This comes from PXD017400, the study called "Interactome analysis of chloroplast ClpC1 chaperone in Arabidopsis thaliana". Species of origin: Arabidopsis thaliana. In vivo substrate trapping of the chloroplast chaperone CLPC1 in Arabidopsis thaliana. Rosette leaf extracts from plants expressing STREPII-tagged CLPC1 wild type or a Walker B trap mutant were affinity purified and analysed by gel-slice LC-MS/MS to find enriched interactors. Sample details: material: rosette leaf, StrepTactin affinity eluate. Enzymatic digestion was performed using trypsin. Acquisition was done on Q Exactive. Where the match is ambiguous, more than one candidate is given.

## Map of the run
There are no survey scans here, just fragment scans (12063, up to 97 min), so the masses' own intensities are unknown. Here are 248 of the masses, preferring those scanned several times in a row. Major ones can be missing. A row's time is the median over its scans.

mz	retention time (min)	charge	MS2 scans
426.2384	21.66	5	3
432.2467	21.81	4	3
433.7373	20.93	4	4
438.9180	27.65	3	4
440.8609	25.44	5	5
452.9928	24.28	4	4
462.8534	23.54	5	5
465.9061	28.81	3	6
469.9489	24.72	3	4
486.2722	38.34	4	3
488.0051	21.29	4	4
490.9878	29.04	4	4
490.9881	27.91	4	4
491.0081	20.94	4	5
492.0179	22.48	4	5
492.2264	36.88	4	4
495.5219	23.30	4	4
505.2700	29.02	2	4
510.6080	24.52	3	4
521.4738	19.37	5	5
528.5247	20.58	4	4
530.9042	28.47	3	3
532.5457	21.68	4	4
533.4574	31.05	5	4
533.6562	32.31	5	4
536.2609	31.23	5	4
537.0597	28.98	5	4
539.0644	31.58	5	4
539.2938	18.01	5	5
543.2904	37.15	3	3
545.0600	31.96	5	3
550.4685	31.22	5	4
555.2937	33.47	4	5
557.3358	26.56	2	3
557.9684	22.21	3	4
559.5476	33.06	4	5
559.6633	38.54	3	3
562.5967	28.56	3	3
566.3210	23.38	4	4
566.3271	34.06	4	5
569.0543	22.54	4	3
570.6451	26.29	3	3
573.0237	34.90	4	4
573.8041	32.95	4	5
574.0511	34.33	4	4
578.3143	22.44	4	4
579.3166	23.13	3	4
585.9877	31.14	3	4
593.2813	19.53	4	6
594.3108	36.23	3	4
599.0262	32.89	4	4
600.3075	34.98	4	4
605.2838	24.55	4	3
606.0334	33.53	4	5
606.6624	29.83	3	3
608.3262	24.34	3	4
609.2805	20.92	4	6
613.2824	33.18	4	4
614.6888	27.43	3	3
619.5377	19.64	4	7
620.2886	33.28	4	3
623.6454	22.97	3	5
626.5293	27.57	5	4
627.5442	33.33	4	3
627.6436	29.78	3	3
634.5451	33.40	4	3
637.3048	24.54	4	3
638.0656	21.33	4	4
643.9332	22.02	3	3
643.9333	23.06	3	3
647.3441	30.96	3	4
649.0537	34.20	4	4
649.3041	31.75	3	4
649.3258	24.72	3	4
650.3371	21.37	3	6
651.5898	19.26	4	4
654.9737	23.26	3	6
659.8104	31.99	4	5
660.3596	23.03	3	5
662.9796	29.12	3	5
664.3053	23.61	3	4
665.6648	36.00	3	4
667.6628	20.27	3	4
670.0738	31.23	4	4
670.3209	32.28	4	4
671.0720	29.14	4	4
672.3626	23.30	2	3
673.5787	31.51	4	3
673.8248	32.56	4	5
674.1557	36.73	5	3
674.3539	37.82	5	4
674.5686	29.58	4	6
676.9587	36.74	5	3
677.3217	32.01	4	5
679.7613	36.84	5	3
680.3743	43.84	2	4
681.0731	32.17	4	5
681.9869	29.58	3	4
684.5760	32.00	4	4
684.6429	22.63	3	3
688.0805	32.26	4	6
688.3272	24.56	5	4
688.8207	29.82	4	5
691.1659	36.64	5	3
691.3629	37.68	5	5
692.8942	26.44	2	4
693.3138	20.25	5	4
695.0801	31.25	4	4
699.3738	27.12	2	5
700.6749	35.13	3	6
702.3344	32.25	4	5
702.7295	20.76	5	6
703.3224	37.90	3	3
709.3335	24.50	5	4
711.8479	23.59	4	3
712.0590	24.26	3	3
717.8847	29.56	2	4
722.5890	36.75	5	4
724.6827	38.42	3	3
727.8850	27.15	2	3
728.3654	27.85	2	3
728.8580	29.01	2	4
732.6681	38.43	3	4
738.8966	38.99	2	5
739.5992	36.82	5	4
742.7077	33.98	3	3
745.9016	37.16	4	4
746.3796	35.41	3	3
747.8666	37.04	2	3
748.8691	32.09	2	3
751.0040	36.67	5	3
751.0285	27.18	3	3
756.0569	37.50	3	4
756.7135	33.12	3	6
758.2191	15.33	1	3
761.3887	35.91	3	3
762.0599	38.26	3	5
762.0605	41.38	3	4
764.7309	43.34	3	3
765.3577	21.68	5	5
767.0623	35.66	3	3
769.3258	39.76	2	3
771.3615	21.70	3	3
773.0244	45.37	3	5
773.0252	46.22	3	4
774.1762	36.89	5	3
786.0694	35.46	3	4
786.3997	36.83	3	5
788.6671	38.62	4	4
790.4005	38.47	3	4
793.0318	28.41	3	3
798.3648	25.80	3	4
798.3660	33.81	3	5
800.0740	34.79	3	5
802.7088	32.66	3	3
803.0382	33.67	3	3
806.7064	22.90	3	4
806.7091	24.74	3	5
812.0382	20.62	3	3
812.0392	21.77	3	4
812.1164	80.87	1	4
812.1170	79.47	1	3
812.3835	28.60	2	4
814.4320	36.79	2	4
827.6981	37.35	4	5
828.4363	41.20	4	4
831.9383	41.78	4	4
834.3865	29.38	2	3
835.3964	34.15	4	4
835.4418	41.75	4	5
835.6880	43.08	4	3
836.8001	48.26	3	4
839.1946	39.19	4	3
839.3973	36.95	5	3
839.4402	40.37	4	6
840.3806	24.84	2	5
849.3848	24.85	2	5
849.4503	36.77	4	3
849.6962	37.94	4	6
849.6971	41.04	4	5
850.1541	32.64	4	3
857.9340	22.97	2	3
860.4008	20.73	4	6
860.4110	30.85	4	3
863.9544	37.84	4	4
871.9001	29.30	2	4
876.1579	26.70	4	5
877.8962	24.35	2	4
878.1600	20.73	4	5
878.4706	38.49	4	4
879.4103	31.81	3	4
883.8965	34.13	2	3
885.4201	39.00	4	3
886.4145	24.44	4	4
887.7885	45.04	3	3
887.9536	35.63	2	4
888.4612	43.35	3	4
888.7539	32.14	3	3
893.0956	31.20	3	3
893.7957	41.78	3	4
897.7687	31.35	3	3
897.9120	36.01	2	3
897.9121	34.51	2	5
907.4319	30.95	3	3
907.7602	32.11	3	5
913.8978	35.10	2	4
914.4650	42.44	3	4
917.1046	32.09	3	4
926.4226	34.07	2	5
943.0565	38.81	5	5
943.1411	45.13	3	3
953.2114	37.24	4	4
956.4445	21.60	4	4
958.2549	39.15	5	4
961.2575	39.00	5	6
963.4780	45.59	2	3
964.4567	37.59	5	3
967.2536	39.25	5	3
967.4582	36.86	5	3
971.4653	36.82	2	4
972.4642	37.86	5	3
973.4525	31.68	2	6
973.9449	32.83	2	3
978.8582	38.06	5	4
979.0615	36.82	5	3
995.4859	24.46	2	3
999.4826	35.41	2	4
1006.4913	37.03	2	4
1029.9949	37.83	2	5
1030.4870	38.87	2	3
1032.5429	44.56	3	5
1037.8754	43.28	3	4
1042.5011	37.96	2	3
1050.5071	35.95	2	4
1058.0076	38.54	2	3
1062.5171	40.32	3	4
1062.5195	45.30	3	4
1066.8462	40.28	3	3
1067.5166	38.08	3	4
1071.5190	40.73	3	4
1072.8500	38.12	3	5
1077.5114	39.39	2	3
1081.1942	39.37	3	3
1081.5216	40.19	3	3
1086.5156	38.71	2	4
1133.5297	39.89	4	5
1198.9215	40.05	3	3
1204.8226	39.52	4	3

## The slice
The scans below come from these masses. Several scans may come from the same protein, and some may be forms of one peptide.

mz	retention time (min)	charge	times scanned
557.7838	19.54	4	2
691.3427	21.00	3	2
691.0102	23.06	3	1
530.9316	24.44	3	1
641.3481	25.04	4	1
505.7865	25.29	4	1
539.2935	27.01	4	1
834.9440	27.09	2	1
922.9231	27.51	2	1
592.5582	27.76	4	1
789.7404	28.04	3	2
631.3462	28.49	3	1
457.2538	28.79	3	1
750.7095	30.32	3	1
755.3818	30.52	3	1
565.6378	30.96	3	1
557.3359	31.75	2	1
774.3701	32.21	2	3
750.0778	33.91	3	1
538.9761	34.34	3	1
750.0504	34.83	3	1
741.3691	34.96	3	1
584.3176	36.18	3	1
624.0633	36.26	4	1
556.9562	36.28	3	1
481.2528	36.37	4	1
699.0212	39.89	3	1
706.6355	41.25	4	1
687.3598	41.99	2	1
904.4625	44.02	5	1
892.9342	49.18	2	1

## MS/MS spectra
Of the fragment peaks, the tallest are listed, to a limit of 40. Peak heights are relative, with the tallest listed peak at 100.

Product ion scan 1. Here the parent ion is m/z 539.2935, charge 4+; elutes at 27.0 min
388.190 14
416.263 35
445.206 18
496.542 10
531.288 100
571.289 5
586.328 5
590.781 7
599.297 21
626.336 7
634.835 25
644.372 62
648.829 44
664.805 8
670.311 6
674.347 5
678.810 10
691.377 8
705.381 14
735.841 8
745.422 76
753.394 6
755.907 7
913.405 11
Marked peaks: y3 416.263, y4 531.288, y5 644.372, y6 745.422, b4 445.206, b6 670.311, b8 913.405, b11(2+) 599.297, b12(2+) 648.829, b13(2+) 705.381, b14(2+) 755.907, b11-NH3(2+) 590.781
Candidates:
* GSK(cam)DPQQDKVGVITIDQLR	tentative
* (cam)-GSKDPQQDKVGVITIDQLR	doubtful
* GSKD(cam)PQQDKVGVITIDQLR	doubtful
From: Large ribosomal subunit protein uL11c (RPL11, Q9MAP3), if the peptide is right

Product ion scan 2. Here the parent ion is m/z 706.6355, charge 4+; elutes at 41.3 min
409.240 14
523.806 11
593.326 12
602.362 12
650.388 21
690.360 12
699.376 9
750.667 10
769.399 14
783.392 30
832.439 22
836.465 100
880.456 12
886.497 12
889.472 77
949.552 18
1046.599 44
Marked peaks: y3 409.240, y5 650.388, y6 836.465, y7 949.552, y8 1046.599, y8(2+) 523.806, b14(2+) 832.439, b15(2+) 889.472, b10-NH3(2+) 593.326, b15-H2O(2+) 880.456
Candidates:
* VIINYRDAKEYLQGNPLWLQYVK	fairly confident
From: Small ribosomal subunit protein uS9c (RPS9, Q9XJ27)

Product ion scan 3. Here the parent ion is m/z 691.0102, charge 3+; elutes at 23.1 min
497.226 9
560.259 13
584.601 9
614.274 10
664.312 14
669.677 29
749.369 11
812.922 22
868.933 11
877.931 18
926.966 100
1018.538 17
Marked peaks: y7 749.369, y10 1018.538, y15(2+) 812.922, y17(2+) 926.966, y16-NH3(2+) 868.933, parent-CH4SO(3+) 669.677
Candidates:
* AM(ox)VENLQNHGIVTSDEVAK	tentative
From: Protein-L-isoaspartate O-methyltransferase 1 (PIMT1, Q42539), if the peptide is right

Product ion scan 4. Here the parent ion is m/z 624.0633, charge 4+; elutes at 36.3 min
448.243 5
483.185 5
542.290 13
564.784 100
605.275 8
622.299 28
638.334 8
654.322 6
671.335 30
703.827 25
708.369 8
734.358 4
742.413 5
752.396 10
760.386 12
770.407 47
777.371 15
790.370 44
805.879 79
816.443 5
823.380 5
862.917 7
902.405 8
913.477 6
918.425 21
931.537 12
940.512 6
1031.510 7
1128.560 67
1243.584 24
Marked peaks: y7 790.370, y8 918.425, y9 1031.510, y10 1128.560, y10(2+) 564.784, y11 1243.584, y11(2+) 622.299, y12(2+) 703.827, y13(2+) 777.371, y14(2+) 805.879, b5 542.290, b6 671.335, b7 770.407, b9 940.512, b6-NH3 654.322, b7-H2O 752.396, a7 742.413, GFYD internal 483.185
Candidates:
* DGKQIEVLGFYDPLQGKEDADR	confident
From: Small ribosomal subunit protein bS16cy (RPS16-1, O65686)

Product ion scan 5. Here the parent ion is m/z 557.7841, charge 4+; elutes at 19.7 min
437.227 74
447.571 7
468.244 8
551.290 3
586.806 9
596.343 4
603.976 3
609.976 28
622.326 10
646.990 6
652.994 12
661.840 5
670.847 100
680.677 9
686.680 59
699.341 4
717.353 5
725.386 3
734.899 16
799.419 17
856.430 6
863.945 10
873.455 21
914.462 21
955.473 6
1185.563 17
Marked peaks: y8 873.455, y8(2+) 437.227, y10(2+) 551.290, y11(2+) 586.806, y12(2+) 622.326, y13(2+) 670.847, y13(3+) 447.571, y14(2+) 734.899, y15(2+) 799.419, y16(2+) 863.945, y17(2+) 914.462, y17(3+) 609.976, y18(3+) 652.994, y19(3+) 686.680, y8-NH3 856.430, y13-H2O(2+) 661.840, PAALD internal 468.244
Candidates:
* AVTETEEKPAALDPSSEAARR	confident
From: Clustered mitochondria protein homolog (AT9943_LOCUS13402, A0A7G2EQQ3)

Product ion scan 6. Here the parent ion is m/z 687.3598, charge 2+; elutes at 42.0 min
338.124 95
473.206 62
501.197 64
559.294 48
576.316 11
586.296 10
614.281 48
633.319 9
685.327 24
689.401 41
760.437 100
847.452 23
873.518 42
Marked peaks: y5 576.316, y6 689.401, y7 760.437, y8 873.518, b4 501.197, b5 614.281, b6 685.327, y5-NH3 559.294, a4 473.206
Candidates:
* (pyro)-QPEYLAIQPFGK	fairly confident
From: Glutathione S-transferase F10 (GSTF10, P42761)

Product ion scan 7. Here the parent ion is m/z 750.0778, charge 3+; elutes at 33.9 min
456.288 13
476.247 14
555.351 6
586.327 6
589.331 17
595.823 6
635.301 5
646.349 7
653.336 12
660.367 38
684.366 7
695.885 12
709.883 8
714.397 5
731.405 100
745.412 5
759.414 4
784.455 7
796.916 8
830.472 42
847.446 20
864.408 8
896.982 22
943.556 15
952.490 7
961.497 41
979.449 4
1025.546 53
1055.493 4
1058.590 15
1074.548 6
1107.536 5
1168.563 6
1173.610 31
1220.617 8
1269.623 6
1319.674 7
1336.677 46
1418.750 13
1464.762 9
Marked peaks: y4 476.247, y5 589.331, y6 660.367, y7 731.405, y8 830.472, y9 943.556, y10 1058.590, y11 1173.610, y12 1336.677, y13 1464.762, y15(2+) 796.916, y16(2+) 847.446, y17(2+) 896.982, y18(2+) 961.497, y19(2+) 1025.546, b4 456.288, b5 555.351, b8 784.455, b11(2+) 595.823, b12(2+) 653.336, b13 1418.750, b13(2+) 709.883, b14(2+) 759.414, y18-H2O(2+) 952.490
Candidates:
* VVKEVTGAKYDDLVAAIETAR	confident
From: Thioredoxin F1, chloroplastic (At3g02730, Q9XFH8)

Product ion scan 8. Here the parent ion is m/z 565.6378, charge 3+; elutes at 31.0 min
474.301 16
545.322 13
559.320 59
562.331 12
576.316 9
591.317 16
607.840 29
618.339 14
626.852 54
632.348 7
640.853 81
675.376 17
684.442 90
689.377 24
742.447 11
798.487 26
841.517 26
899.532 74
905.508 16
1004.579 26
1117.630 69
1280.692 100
Marked peaks: b7 742.447, b8 841.517, b10 1117.630, b10(2+) 559.320, b11 1280.692, b11(2+) 640.853, b12(2+) 689.377
Candidates:
* KLTGKDVVFEYPVEA	fairly confident
From: Small ribosomal subunit protein eS7x (RPS7C, Q8LD03)

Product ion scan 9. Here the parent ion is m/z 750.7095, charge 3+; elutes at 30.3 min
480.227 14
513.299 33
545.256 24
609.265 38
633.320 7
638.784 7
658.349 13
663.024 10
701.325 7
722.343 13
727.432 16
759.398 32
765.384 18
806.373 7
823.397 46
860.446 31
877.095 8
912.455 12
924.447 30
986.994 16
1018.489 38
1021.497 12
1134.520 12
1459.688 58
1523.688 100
Marked peaks: y4 480.227, y5 609.265, y6 722.343, y7 823.397, y8 924.447, y13 1523.688, y18(2+) 1018.489, b7 727.432, y6-CH4SO 658.349, y7-CH4SO 759.398, y7-NH3 806.373, y8-CH4SO 860.446, y10-CH4SO 1134.520, y13-CH4SO 1459.688
Candidates:
* TIAAEKLPDLNC(cam)TTIESAM(ox)R	fairly confident
From: Large ribosomal subunit protein uL11c (RPL11, Q9MAP3)

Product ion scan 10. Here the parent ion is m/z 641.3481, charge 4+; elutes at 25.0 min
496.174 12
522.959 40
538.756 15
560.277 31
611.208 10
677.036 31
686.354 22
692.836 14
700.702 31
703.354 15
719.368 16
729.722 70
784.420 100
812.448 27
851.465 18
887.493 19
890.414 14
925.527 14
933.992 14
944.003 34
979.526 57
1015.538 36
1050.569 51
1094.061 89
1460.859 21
Marked peaks: y15(2+) 851.465, y17(2+) 944.003, y18(2+) 979.526, y19(3+) 677.036, y20(2+) 1050.569, y20(3+) 700.702, y21(2+) 1094.061, y21(3+) 729.722
Candidates:
* LVYSAAANASHNKGFKETNLVISK	fairly confident
From: Large ribosomal subunit protein uL22c (rpl22, P56795)

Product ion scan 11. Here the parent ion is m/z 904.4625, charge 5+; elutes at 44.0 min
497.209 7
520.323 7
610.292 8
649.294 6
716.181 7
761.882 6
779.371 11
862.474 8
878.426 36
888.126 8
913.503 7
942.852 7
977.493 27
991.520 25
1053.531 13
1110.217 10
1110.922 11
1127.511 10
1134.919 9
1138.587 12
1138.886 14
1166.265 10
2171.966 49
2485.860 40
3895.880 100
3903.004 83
Marked peaks: no ion series assigned
Candidates: no peptide assigned

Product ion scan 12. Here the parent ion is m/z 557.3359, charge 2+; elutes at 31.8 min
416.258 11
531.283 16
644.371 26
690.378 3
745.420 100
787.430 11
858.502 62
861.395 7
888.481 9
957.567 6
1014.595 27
Marked peaks: y3 416.258, y4 531.283, y5 644.371, y6 745.420, y7 858.502, y8 957.567, y9 1014.595
Candidates:
* VGVITIDQLR	confident
From: Large ribosomal subunit protein uL11c (RPL11, Q9MAP3)

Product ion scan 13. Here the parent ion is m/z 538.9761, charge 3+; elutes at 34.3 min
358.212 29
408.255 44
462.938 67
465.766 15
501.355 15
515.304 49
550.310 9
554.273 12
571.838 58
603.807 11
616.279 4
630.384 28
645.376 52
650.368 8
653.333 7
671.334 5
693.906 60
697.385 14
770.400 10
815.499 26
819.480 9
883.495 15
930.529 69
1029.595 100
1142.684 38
Marked peaks: y6 630.384, y8 815.499, y8(2+) 408.255, y9 930.529, y9(2+) 465.766, y10 1029.595, y10(2+) 515.304, y11 1142.684, y11(2+) 571.838, y12(2+) 645.376, y13(2+) 693.906, y13(3+) 462.938, PFI internal 358.212
Candidates:
* EVPFIVDGKEAGLLK	confident
From: Serine carboxypeptidase-like 49 (SCPL49, P32826)

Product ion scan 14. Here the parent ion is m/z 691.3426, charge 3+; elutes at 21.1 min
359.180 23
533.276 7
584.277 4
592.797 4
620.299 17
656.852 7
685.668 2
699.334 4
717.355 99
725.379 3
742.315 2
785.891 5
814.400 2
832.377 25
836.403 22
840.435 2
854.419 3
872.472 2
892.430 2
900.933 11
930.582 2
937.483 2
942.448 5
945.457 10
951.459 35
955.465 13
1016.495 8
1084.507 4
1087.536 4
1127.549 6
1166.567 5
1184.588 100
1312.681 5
Against scan 5, the neutral mass is about 156.10 Da lighter. Moved by the same mass, divided by the ion's charge: scan 5's y8 to 717.355 (y7 here), y8(2+) to 359.180 (y7(2+) here), y13(2+) to 592.797 (y12(2+) here), y14(2+) to 656.852 (y13(2+) here), y16(2+) to 785.891 (y15(2+) here).
Marked peaks: y5 533.276, y6 620.299, y7 717.355, y7(2+) 359.180, y8 832.377, y9 945.457, y10 1016.495, y11 1087.536, y12 1184.588, y12(2+) 592.797, y13 1312.681, y13(2+) 656.852, y15(2+) 785.891, y16(2+) 836.403, y17(2+) 900.933, y18(2+) 951.459, b11 1127.549, y7-H2O 699.334, y12-H2O 1166.567, y12-NH3(2+) 584.277, y17-NH3(2+) 892.430, y18-H2O(2+) 942.448, b7-H2O 742.315, parent-NH3(3+) 685.668
Candidates:
* AVTETEEKPAALDPSSEAAR	confident
From: Clustered mitochondria protein homolog (AT9943_LOCUS13402, A0A7G2EQQ3)

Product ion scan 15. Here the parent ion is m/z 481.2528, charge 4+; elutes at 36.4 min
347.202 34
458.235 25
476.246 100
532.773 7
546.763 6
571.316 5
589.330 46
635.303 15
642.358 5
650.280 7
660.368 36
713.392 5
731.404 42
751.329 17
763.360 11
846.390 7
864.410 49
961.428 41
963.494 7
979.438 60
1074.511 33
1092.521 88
Relative to scan 7, this peptide measures about 326.23 Da lighter. Shared peaks include that scan's y4, y5, y6 and y7. Moved by the same mass, divided by the ion's charge: scan 7's b13 to 1092.521 (b10 here), b13(2+) to 546.763 (b10(2+) here).
Marked peaks: y3 347.202, y4 476.246, y5 589.330, y6 660.368, y7 731.404, b8 864.410, b9 979.438, b10 1092.521, b10(2+) 546.763, y4-H2O 458.235, y5-H2O 571.316, y6-H2O 642.358, y7-H2O 713.392, b9-H2O 961.428, b10-H2O 1074.511
Candidates:
* EVTGAKYDDLVAAIETAR	fairly confident
From: Thioredoxin F1, chloroplastic (At3g02730, Q9XFH8)

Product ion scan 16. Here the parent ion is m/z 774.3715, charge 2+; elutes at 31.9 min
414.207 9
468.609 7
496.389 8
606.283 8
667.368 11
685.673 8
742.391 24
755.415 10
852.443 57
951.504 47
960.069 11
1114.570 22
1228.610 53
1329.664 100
Marked peaks: y5 667.368, y7 852.443, y8 951.504, y9 1114.570, y11 1228.610, y12 1329.664
Candidates:
* AM(ox)TGGYVGQTFFPR	fairly confident
From: NEDD8-conjugating enzyme Ubc12 (RCE1, Q9SDY5)

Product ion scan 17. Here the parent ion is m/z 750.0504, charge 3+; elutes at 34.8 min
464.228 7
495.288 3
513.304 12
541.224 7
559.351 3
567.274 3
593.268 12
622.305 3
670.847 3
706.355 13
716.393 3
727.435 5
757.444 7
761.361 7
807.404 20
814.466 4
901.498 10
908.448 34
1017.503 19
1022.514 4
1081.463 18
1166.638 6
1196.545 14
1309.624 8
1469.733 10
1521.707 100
Against scan 9, this peptide measures about 1.98 Da lighter. Shared peaks include that scan's b7. Shifted by that mass, divided by the ion's charge: scan 9's y13 to 1521.707, y18(2+) to 1017.503.
Marked peaks: y4 464.228, y5 593.268, y6 706.355, y7 807.404, y8 908.448, y10 1196.545, y11 1309.624, y13 1521.707, y13(2+) 761.361, y18(2+) 1017.503, b7 727.435, b11 1166.638, b12(2+) 670.847
Candidates:
* TIAAEKLPDLNC(pam)TTIESAMR	fairly confident
From: Large ribosomal subunit protein uL11c (RPL11, Q9MAP3)

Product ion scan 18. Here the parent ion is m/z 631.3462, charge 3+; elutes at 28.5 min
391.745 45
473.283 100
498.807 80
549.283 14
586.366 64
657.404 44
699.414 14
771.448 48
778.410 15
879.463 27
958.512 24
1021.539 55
Marked peaks: y5 473.283, y6 586.366, y7 657.404, y8 771.448, y10 1021.539, b10 958.512
Candidates:
* VLVDKTSGASYNALGLAGR	fairly confident
From: Protein EXORDIUM-like 4 (EXL4, Q9FY71)

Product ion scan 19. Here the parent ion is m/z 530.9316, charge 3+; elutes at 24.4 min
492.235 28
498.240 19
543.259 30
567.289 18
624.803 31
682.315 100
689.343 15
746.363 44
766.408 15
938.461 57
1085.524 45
Marked peaks: y5 567.289, y7 766.408, y9 938.461, y10 1085.524, y10(2+) 543.259, y11(2+) 624.803, y12(2+) 682.315, y13(2+) 746.363
Candidates:
* VKDYFGDAKESFGK	confident
From: Protein HHL1, chloroplastic (HHL1, Q8LDL0)

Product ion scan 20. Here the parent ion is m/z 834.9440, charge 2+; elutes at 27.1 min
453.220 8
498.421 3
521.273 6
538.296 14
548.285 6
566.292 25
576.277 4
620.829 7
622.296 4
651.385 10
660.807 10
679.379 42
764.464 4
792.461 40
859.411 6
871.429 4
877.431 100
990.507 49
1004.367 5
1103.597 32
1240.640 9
Marked peaks: y6 622.296, y9 877.431, y10 990.507, y11 1103.597, y12 1240.640, y12(2+) 620.829, b5 566.292, b6 679.379, b7 792.461, y9-H2O 859.411, b5-H2O 548.285, a5 538.296, a6 651.385, a7 764.464
Candidates:
* LLDSHLIPSATASESK	fairly confident
From: 14-3-3-like protein G-BOX factor 14 kappa (GRF8, P48348)

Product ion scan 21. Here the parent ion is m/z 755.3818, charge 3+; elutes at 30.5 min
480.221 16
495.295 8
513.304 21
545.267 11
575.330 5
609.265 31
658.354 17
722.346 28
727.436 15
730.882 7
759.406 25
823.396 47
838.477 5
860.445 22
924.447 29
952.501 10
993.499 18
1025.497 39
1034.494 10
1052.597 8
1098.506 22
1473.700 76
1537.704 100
Marked peaks: y4 480.221, y5 609.265, y6 722.346, y7 823.396, y8 924.447, y9 1098.506, y13 1537.704, y18(2+) 1025.497, b7 727.436, b10 1052.597, y5-CH4SO 545.267, y6-CH4SO 658.354, y8-CH4SO 860.445, y9-CH4SO 1034.494, y13-CH4SO 1473.700, y18-CH4SO(2+) 993.499
Candidates:
* TIAAEKLPDLNC(pam)TTIESAM(ox)R	tentative
From: Large ribosomal subunit protein uL11c (RPL11, Q9MAP3), if the peptide is right

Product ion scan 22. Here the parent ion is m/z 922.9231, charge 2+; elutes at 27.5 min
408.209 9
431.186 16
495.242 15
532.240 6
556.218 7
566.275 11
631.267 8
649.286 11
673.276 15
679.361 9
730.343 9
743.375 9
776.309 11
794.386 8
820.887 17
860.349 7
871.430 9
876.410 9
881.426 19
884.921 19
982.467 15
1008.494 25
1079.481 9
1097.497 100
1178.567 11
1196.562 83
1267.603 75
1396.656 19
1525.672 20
Marked peaks: y4 408.209, y5 495.242, y6 566.275, y7 679.361, y8 794.386, y9 881.426, y10 982.467, y11 1097.497, y12 1196.562, y13 1267.603, y14 1396.656, y15 1525.672, b6 649.286, y11-H2O 1079.481, y12-H2O 1178.567, b4-H2O 431.186, b6-H2O 631.267, b7-H2O 730.343
Candidates:
* AFTEEAVDTSDLASSSSK	confident
From: NAD(P)-binding Rossmann-fold superfamily protein (ROQH, F4JSP1)

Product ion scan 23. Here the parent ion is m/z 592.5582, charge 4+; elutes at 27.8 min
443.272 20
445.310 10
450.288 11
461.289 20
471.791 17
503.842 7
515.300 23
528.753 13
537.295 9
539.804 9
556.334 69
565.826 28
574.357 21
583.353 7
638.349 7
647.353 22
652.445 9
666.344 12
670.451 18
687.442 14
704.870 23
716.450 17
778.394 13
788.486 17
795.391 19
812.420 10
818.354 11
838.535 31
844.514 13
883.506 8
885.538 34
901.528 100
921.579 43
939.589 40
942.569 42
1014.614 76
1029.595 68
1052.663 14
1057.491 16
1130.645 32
Marked peaks: y4 445.310, y5 574.357, y6 687.442, y7 788.486, y8 885.538, y8(2+) 443.272, y9 942.569, y9(2+) 471.791, y10 1029.595, y10(2+) 515.300, y11 1130.645, y11(2+) 565.826, y12(2+) 647.353, y13(2+) 704.870, y14(2+) 778.394, b7 812.420, y12-H2O(2+) 638.349, b5-NH3 537.295, b6-NH3 666.344, b7-NH3 795.391, b9-NH3 1057.491, b9-H2O(2+) 528.753
Candidates:
* QKPISEEFDYTSGPTIEVAKK	confident
From: Large ribosomal subunit protein uL18c (RPL18, Q9SX68)

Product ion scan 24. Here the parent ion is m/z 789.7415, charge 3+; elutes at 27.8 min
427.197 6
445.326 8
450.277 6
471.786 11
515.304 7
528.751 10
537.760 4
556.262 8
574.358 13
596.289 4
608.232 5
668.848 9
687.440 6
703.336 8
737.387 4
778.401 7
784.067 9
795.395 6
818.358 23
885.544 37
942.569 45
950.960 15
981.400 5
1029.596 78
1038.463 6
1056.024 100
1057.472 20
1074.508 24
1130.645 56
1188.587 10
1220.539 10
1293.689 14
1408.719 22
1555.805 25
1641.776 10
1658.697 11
Same neutral mass as scan 23, at another charge and at about the same time. The peaks in common include scan 23's y6, y8, y9, y9(2+), y10, y10(2+), y11 and y14(2+).
Marked peaks: y5 574.358, y6 687.440, y8 885.544, y9 942.569, y9(2+) 471.786, y10 1029.596, y10(2+) 515.304, y11 1130.645, y12 1293.689, y13 1408.719, y14 1555.805, y14(2+) 778.401, y17(2+) 950.960, y19(2+) 1056.024, b9 1074.508, b9(2+) 537.760, b4-NH3 450.277, b7-NH3 795.395, b9-NH3 1057.472, b9-H2O(2+) 528.751, b10-NH3 1220.539, parent-NH3(3+) 784.067, PISEE internal 556.262
Candidates:
* QKPISEEFDYTSGPTIEVAKK	confident
From: Large ribosomal subunit protein uL18c (RPL18, Q9SX68)

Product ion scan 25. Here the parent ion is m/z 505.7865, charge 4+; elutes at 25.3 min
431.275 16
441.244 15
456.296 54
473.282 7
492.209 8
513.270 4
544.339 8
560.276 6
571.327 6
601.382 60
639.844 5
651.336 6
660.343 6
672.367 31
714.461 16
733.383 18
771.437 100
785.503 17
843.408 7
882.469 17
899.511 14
Relative to scan 18, the neutral mass is about 128.10 Da heavier. Moved by the same mass: that scan's y5 to 601.382 (y6 here), y6 to 714.461 (y7 here), y7 to 785.503 (y8 here).
Marked peaks: y4 431.275, y6 601.382, y7 714.461, y8 785.503
Candidates:
* VLVDKTSGASYNALGLAGRK	fairly confident
From: Protein EXORDIUM-like 4 (EXL4, Q9FY71)

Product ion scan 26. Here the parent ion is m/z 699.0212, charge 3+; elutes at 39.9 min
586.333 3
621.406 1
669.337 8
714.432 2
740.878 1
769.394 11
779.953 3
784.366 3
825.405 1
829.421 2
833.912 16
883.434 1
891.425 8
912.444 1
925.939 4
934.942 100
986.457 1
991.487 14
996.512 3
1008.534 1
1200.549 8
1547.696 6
Marked peaks: y5 669.337, y6 784.366, y7 883.434, y8 996.512, y13(2+) 740.878, y14(2+) 769.394, y15(2+) 833.912, y16(2+) 891.425, y17(2+) 934.942, y18(2+) 991.487, y15-NH3(2+) 825.405, y17-H2O(2+) 925.939
Candidates:
* IISDEGGVGRDLVDFAEFR	confident
From: Photosystem I assembly factor PSA3, chloroplastic (PSA3, Q9M3C6)

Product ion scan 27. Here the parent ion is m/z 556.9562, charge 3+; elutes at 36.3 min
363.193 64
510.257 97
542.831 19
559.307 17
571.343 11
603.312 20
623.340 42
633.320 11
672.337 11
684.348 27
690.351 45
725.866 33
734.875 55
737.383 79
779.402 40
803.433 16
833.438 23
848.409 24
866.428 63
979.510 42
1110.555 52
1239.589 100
Marked peaks: y3 363.193, y4 510.257, y5 623.340, y6 737.383, y7 866.428, y8 979.510, y9 1110.555, y10 1239.589, y11(2+) 684.348, y12(2+) 734.875, b5 559.307, b6 690.351, b7 803.433, y7-H2O 848.409, y12-H2O(2+) 725.866, b6-H2O 672.337
Candidates:
* TVTKEMLENLFSEK	confident
From: Clustered mitochondria protein homolog (AT9943_LOCUS13402, A0A7G2EQQ3)

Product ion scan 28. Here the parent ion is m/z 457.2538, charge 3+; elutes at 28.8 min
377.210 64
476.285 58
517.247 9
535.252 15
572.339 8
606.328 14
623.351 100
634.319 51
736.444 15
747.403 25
Marked peaks: y3 377.210, y4 476.285, y5 623.351, y6 736.444, b5 535.252, b6 634.319, b7 747.403, y5-NH3 606.328, b5-H2O 517.247
Candidates:
* FSGKDVIFVTTR	fairly confident
From: Small ribosomal subunit protein eS7x (RPS7C, Q8LD03)

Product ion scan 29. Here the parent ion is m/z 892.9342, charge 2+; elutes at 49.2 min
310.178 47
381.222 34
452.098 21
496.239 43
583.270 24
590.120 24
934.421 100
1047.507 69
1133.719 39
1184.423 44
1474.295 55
Marked peaks: y5 583.270, y8 934.421, y9 1047.507, b3 310.178, b5 496.239
Candidates:
* (pyro)-QVVADELLSYTDSFSK	fairly confident
From: Glutathione S-transferase L2, chloroplastic (GSTL2, Q9M2W2)

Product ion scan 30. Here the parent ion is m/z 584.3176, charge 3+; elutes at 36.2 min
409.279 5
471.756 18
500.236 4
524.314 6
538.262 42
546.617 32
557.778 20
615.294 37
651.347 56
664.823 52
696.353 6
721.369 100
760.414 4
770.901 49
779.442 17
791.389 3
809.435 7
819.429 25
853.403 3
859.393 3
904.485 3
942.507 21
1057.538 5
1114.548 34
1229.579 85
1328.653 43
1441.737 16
Marked peaks: y4 538.262, y5 651.347, y6 779.442, y7 942.507, y7(2+) 471.756, y8 1057.538, y9 1114.548, y9(2+) 557.778, y10 1229.579, y10(2+) 615.294, y11 1328.653, y11(2+) 664.823, y12 1441.737, y12(2+) 721.369, y13(2+) 770.901, y14(2+) 819.429, b8 809.435, PVLV internal 409.279
Candidates:
* IPVLVDGDYKIFESR	confident
From: Glutathione S-transferase F10 (GSTF10, P42761)

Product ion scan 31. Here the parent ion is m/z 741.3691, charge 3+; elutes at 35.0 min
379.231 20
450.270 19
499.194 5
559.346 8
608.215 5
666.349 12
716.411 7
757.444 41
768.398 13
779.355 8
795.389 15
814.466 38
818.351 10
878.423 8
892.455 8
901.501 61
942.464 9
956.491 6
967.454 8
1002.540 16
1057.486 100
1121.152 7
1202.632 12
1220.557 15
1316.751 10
Marked peaks: y5 559.346, y7 757.444, y7(2+) 379.231, y8 814.466, y9 901.501, y10 1002.540, b4 450.270, b6 666.349, b7 795.389, b8 942.464, b9 1057.486, b10 1220.557
Candidates:
* (pyro)-QKPISEEFDYTSGPTIEVAK	confident
From: Large ribosomal subunit protein uL18c (RPL18, Q9SX68)

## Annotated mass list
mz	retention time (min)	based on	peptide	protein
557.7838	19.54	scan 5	AVTETEEKPAALDPSSEAARR	Clustered mitochondria protein homolog (A0A7G2EQQ3)
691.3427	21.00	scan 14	AVTETEEKPAALDPSSEAAR	Clustered mitochondria protein homolog (A0A7G2EQQ3)
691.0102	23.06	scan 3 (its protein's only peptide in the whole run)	AM(ox)VENLQNHGIVTSDEVAK (uncertain)	PIMT1, if the peptide is right (rests on one peptide)
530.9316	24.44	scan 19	VKDYFGDAKESFGK	HHL1
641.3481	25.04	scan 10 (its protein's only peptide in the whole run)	LVYSAAANASHNKGFKETNLVISK	rpl22 (rests on one peptide)
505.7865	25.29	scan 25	VLVDKTSGASYNALGLAGRK	EXL4
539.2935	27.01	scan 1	GSK(cam)DPQQDKVGVITIDQLR (only a guess)	RPL11, if the peptide is right
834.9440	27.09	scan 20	LLDSHLIPSATASESK	GRF8
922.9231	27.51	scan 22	AFTEEAVDTSDLASSSSK	ROQH
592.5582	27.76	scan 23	QKPISEEFDYTSGPTIEVAKK	RPL18
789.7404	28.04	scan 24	QKPISEEFDYTSGPTIEVAKK	RPL18
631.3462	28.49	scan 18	VLVDKTSGASYNALGLAGR	EXL4
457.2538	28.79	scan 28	FSGKDVIFVTTR	RPS7C
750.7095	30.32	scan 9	TIAAEKLPDLNC(cam)TTIESAM(ox)R	RPL11
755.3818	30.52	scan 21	TIAAEKLPDLNC(pam)TTIESAM(ox)R (only a guess)	RPL11, if the peptide is right
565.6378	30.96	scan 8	KLTGKDVVFEYPVEA	RPS7C
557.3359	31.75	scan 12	VGVITIDQLR	RPL11
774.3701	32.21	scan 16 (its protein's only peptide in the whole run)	AM(ox)TGGYVGQTFFPR	RCE1 (rests on one peptide)
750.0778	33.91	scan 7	VVKEVTGAKYDDLVAAIETAR	At3g02730
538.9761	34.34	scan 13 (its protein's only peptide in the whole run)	EVPFIVDGKEAGLLK	SCPL49 (rests on one peptide)
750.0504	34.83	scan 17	TIAAEKLPDLNC(pam)TTIESAMR	RPL11
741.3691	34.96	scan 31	(pyro)-QKPISEEFDYTSGPTIEVAK	RPL18
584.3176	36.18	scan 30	IPVLVDGDYKIFESR	GSTF10
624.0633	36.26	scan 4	DGKQIEVLGFYDPLQGKEDADR	RPS16-1
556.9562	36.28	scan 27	TVTKEMLENLFSEK	Clustered mitochondria protein homolog (A0A7G2EQQ3)
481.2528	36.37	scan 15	EVTGAKYDDLVAAIETAR	At3g02730
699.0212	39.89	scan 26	IISDEGGVGRDLVDFAEFR	PSA3
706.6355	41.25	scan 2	VIINYRDAKEYLQGNPLWLQYVK	RPS9
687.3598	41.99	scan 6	(pyro)-QPEYLAIQPFGK	GSTF10
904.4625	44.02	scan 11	not assigned	-
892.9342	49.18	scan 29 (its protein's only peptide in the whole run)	(pyro)-QVVADELLSYTDSFSK	GSTL2 (rests on one peptide)

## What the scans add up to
- Scans 5, 14 and 27: 3 peptides of Clustered mitochondria protein homolog (AT9943_LOCUS13402, A0A7G2EQQ3). These scans cover residues 1438-1458 and 1568-1581 of its 1634 residues.
- Scans 6 and 30: 2 peptides of Glutathione S-transferase F10 (GSTF10, P42761). These scans cover residues 41-67 of its 215 residues.
- Scans 7 and 15: 2 peptides of Thioredoxin F1, chloroplastic (At3g02730, Q9XFH8). These scans cover residues 153-173 of its 178 residues.
- Scans 8 and 28: 2 peptides of Small ribosomal subunit protein eS7x (RPS7C, Q8LD03). These scans cover residues 88-99 and 176-190 of its 190 residues.
- Scans 9, 12 and 17: 2 peptides of Large ribosomal subunit protein uL11c (RPL11, Q9MAP3). These scans cover residues 166-195 of its 222 residues. Scans 1 and 21 may belong here too.
- Scans 18 and 25: 2 peptides of Protein EXORDIUM-like 4 (EXL4, Q9FY71). These scans cover residues 241-260 of its 278 residues.
- Scans 23, 24 and 31: 2 peptides of Large ribosomal subunit protein uL18c (RPL18, Q9SX68). These scans cover residues 106-126 of its 170 residues.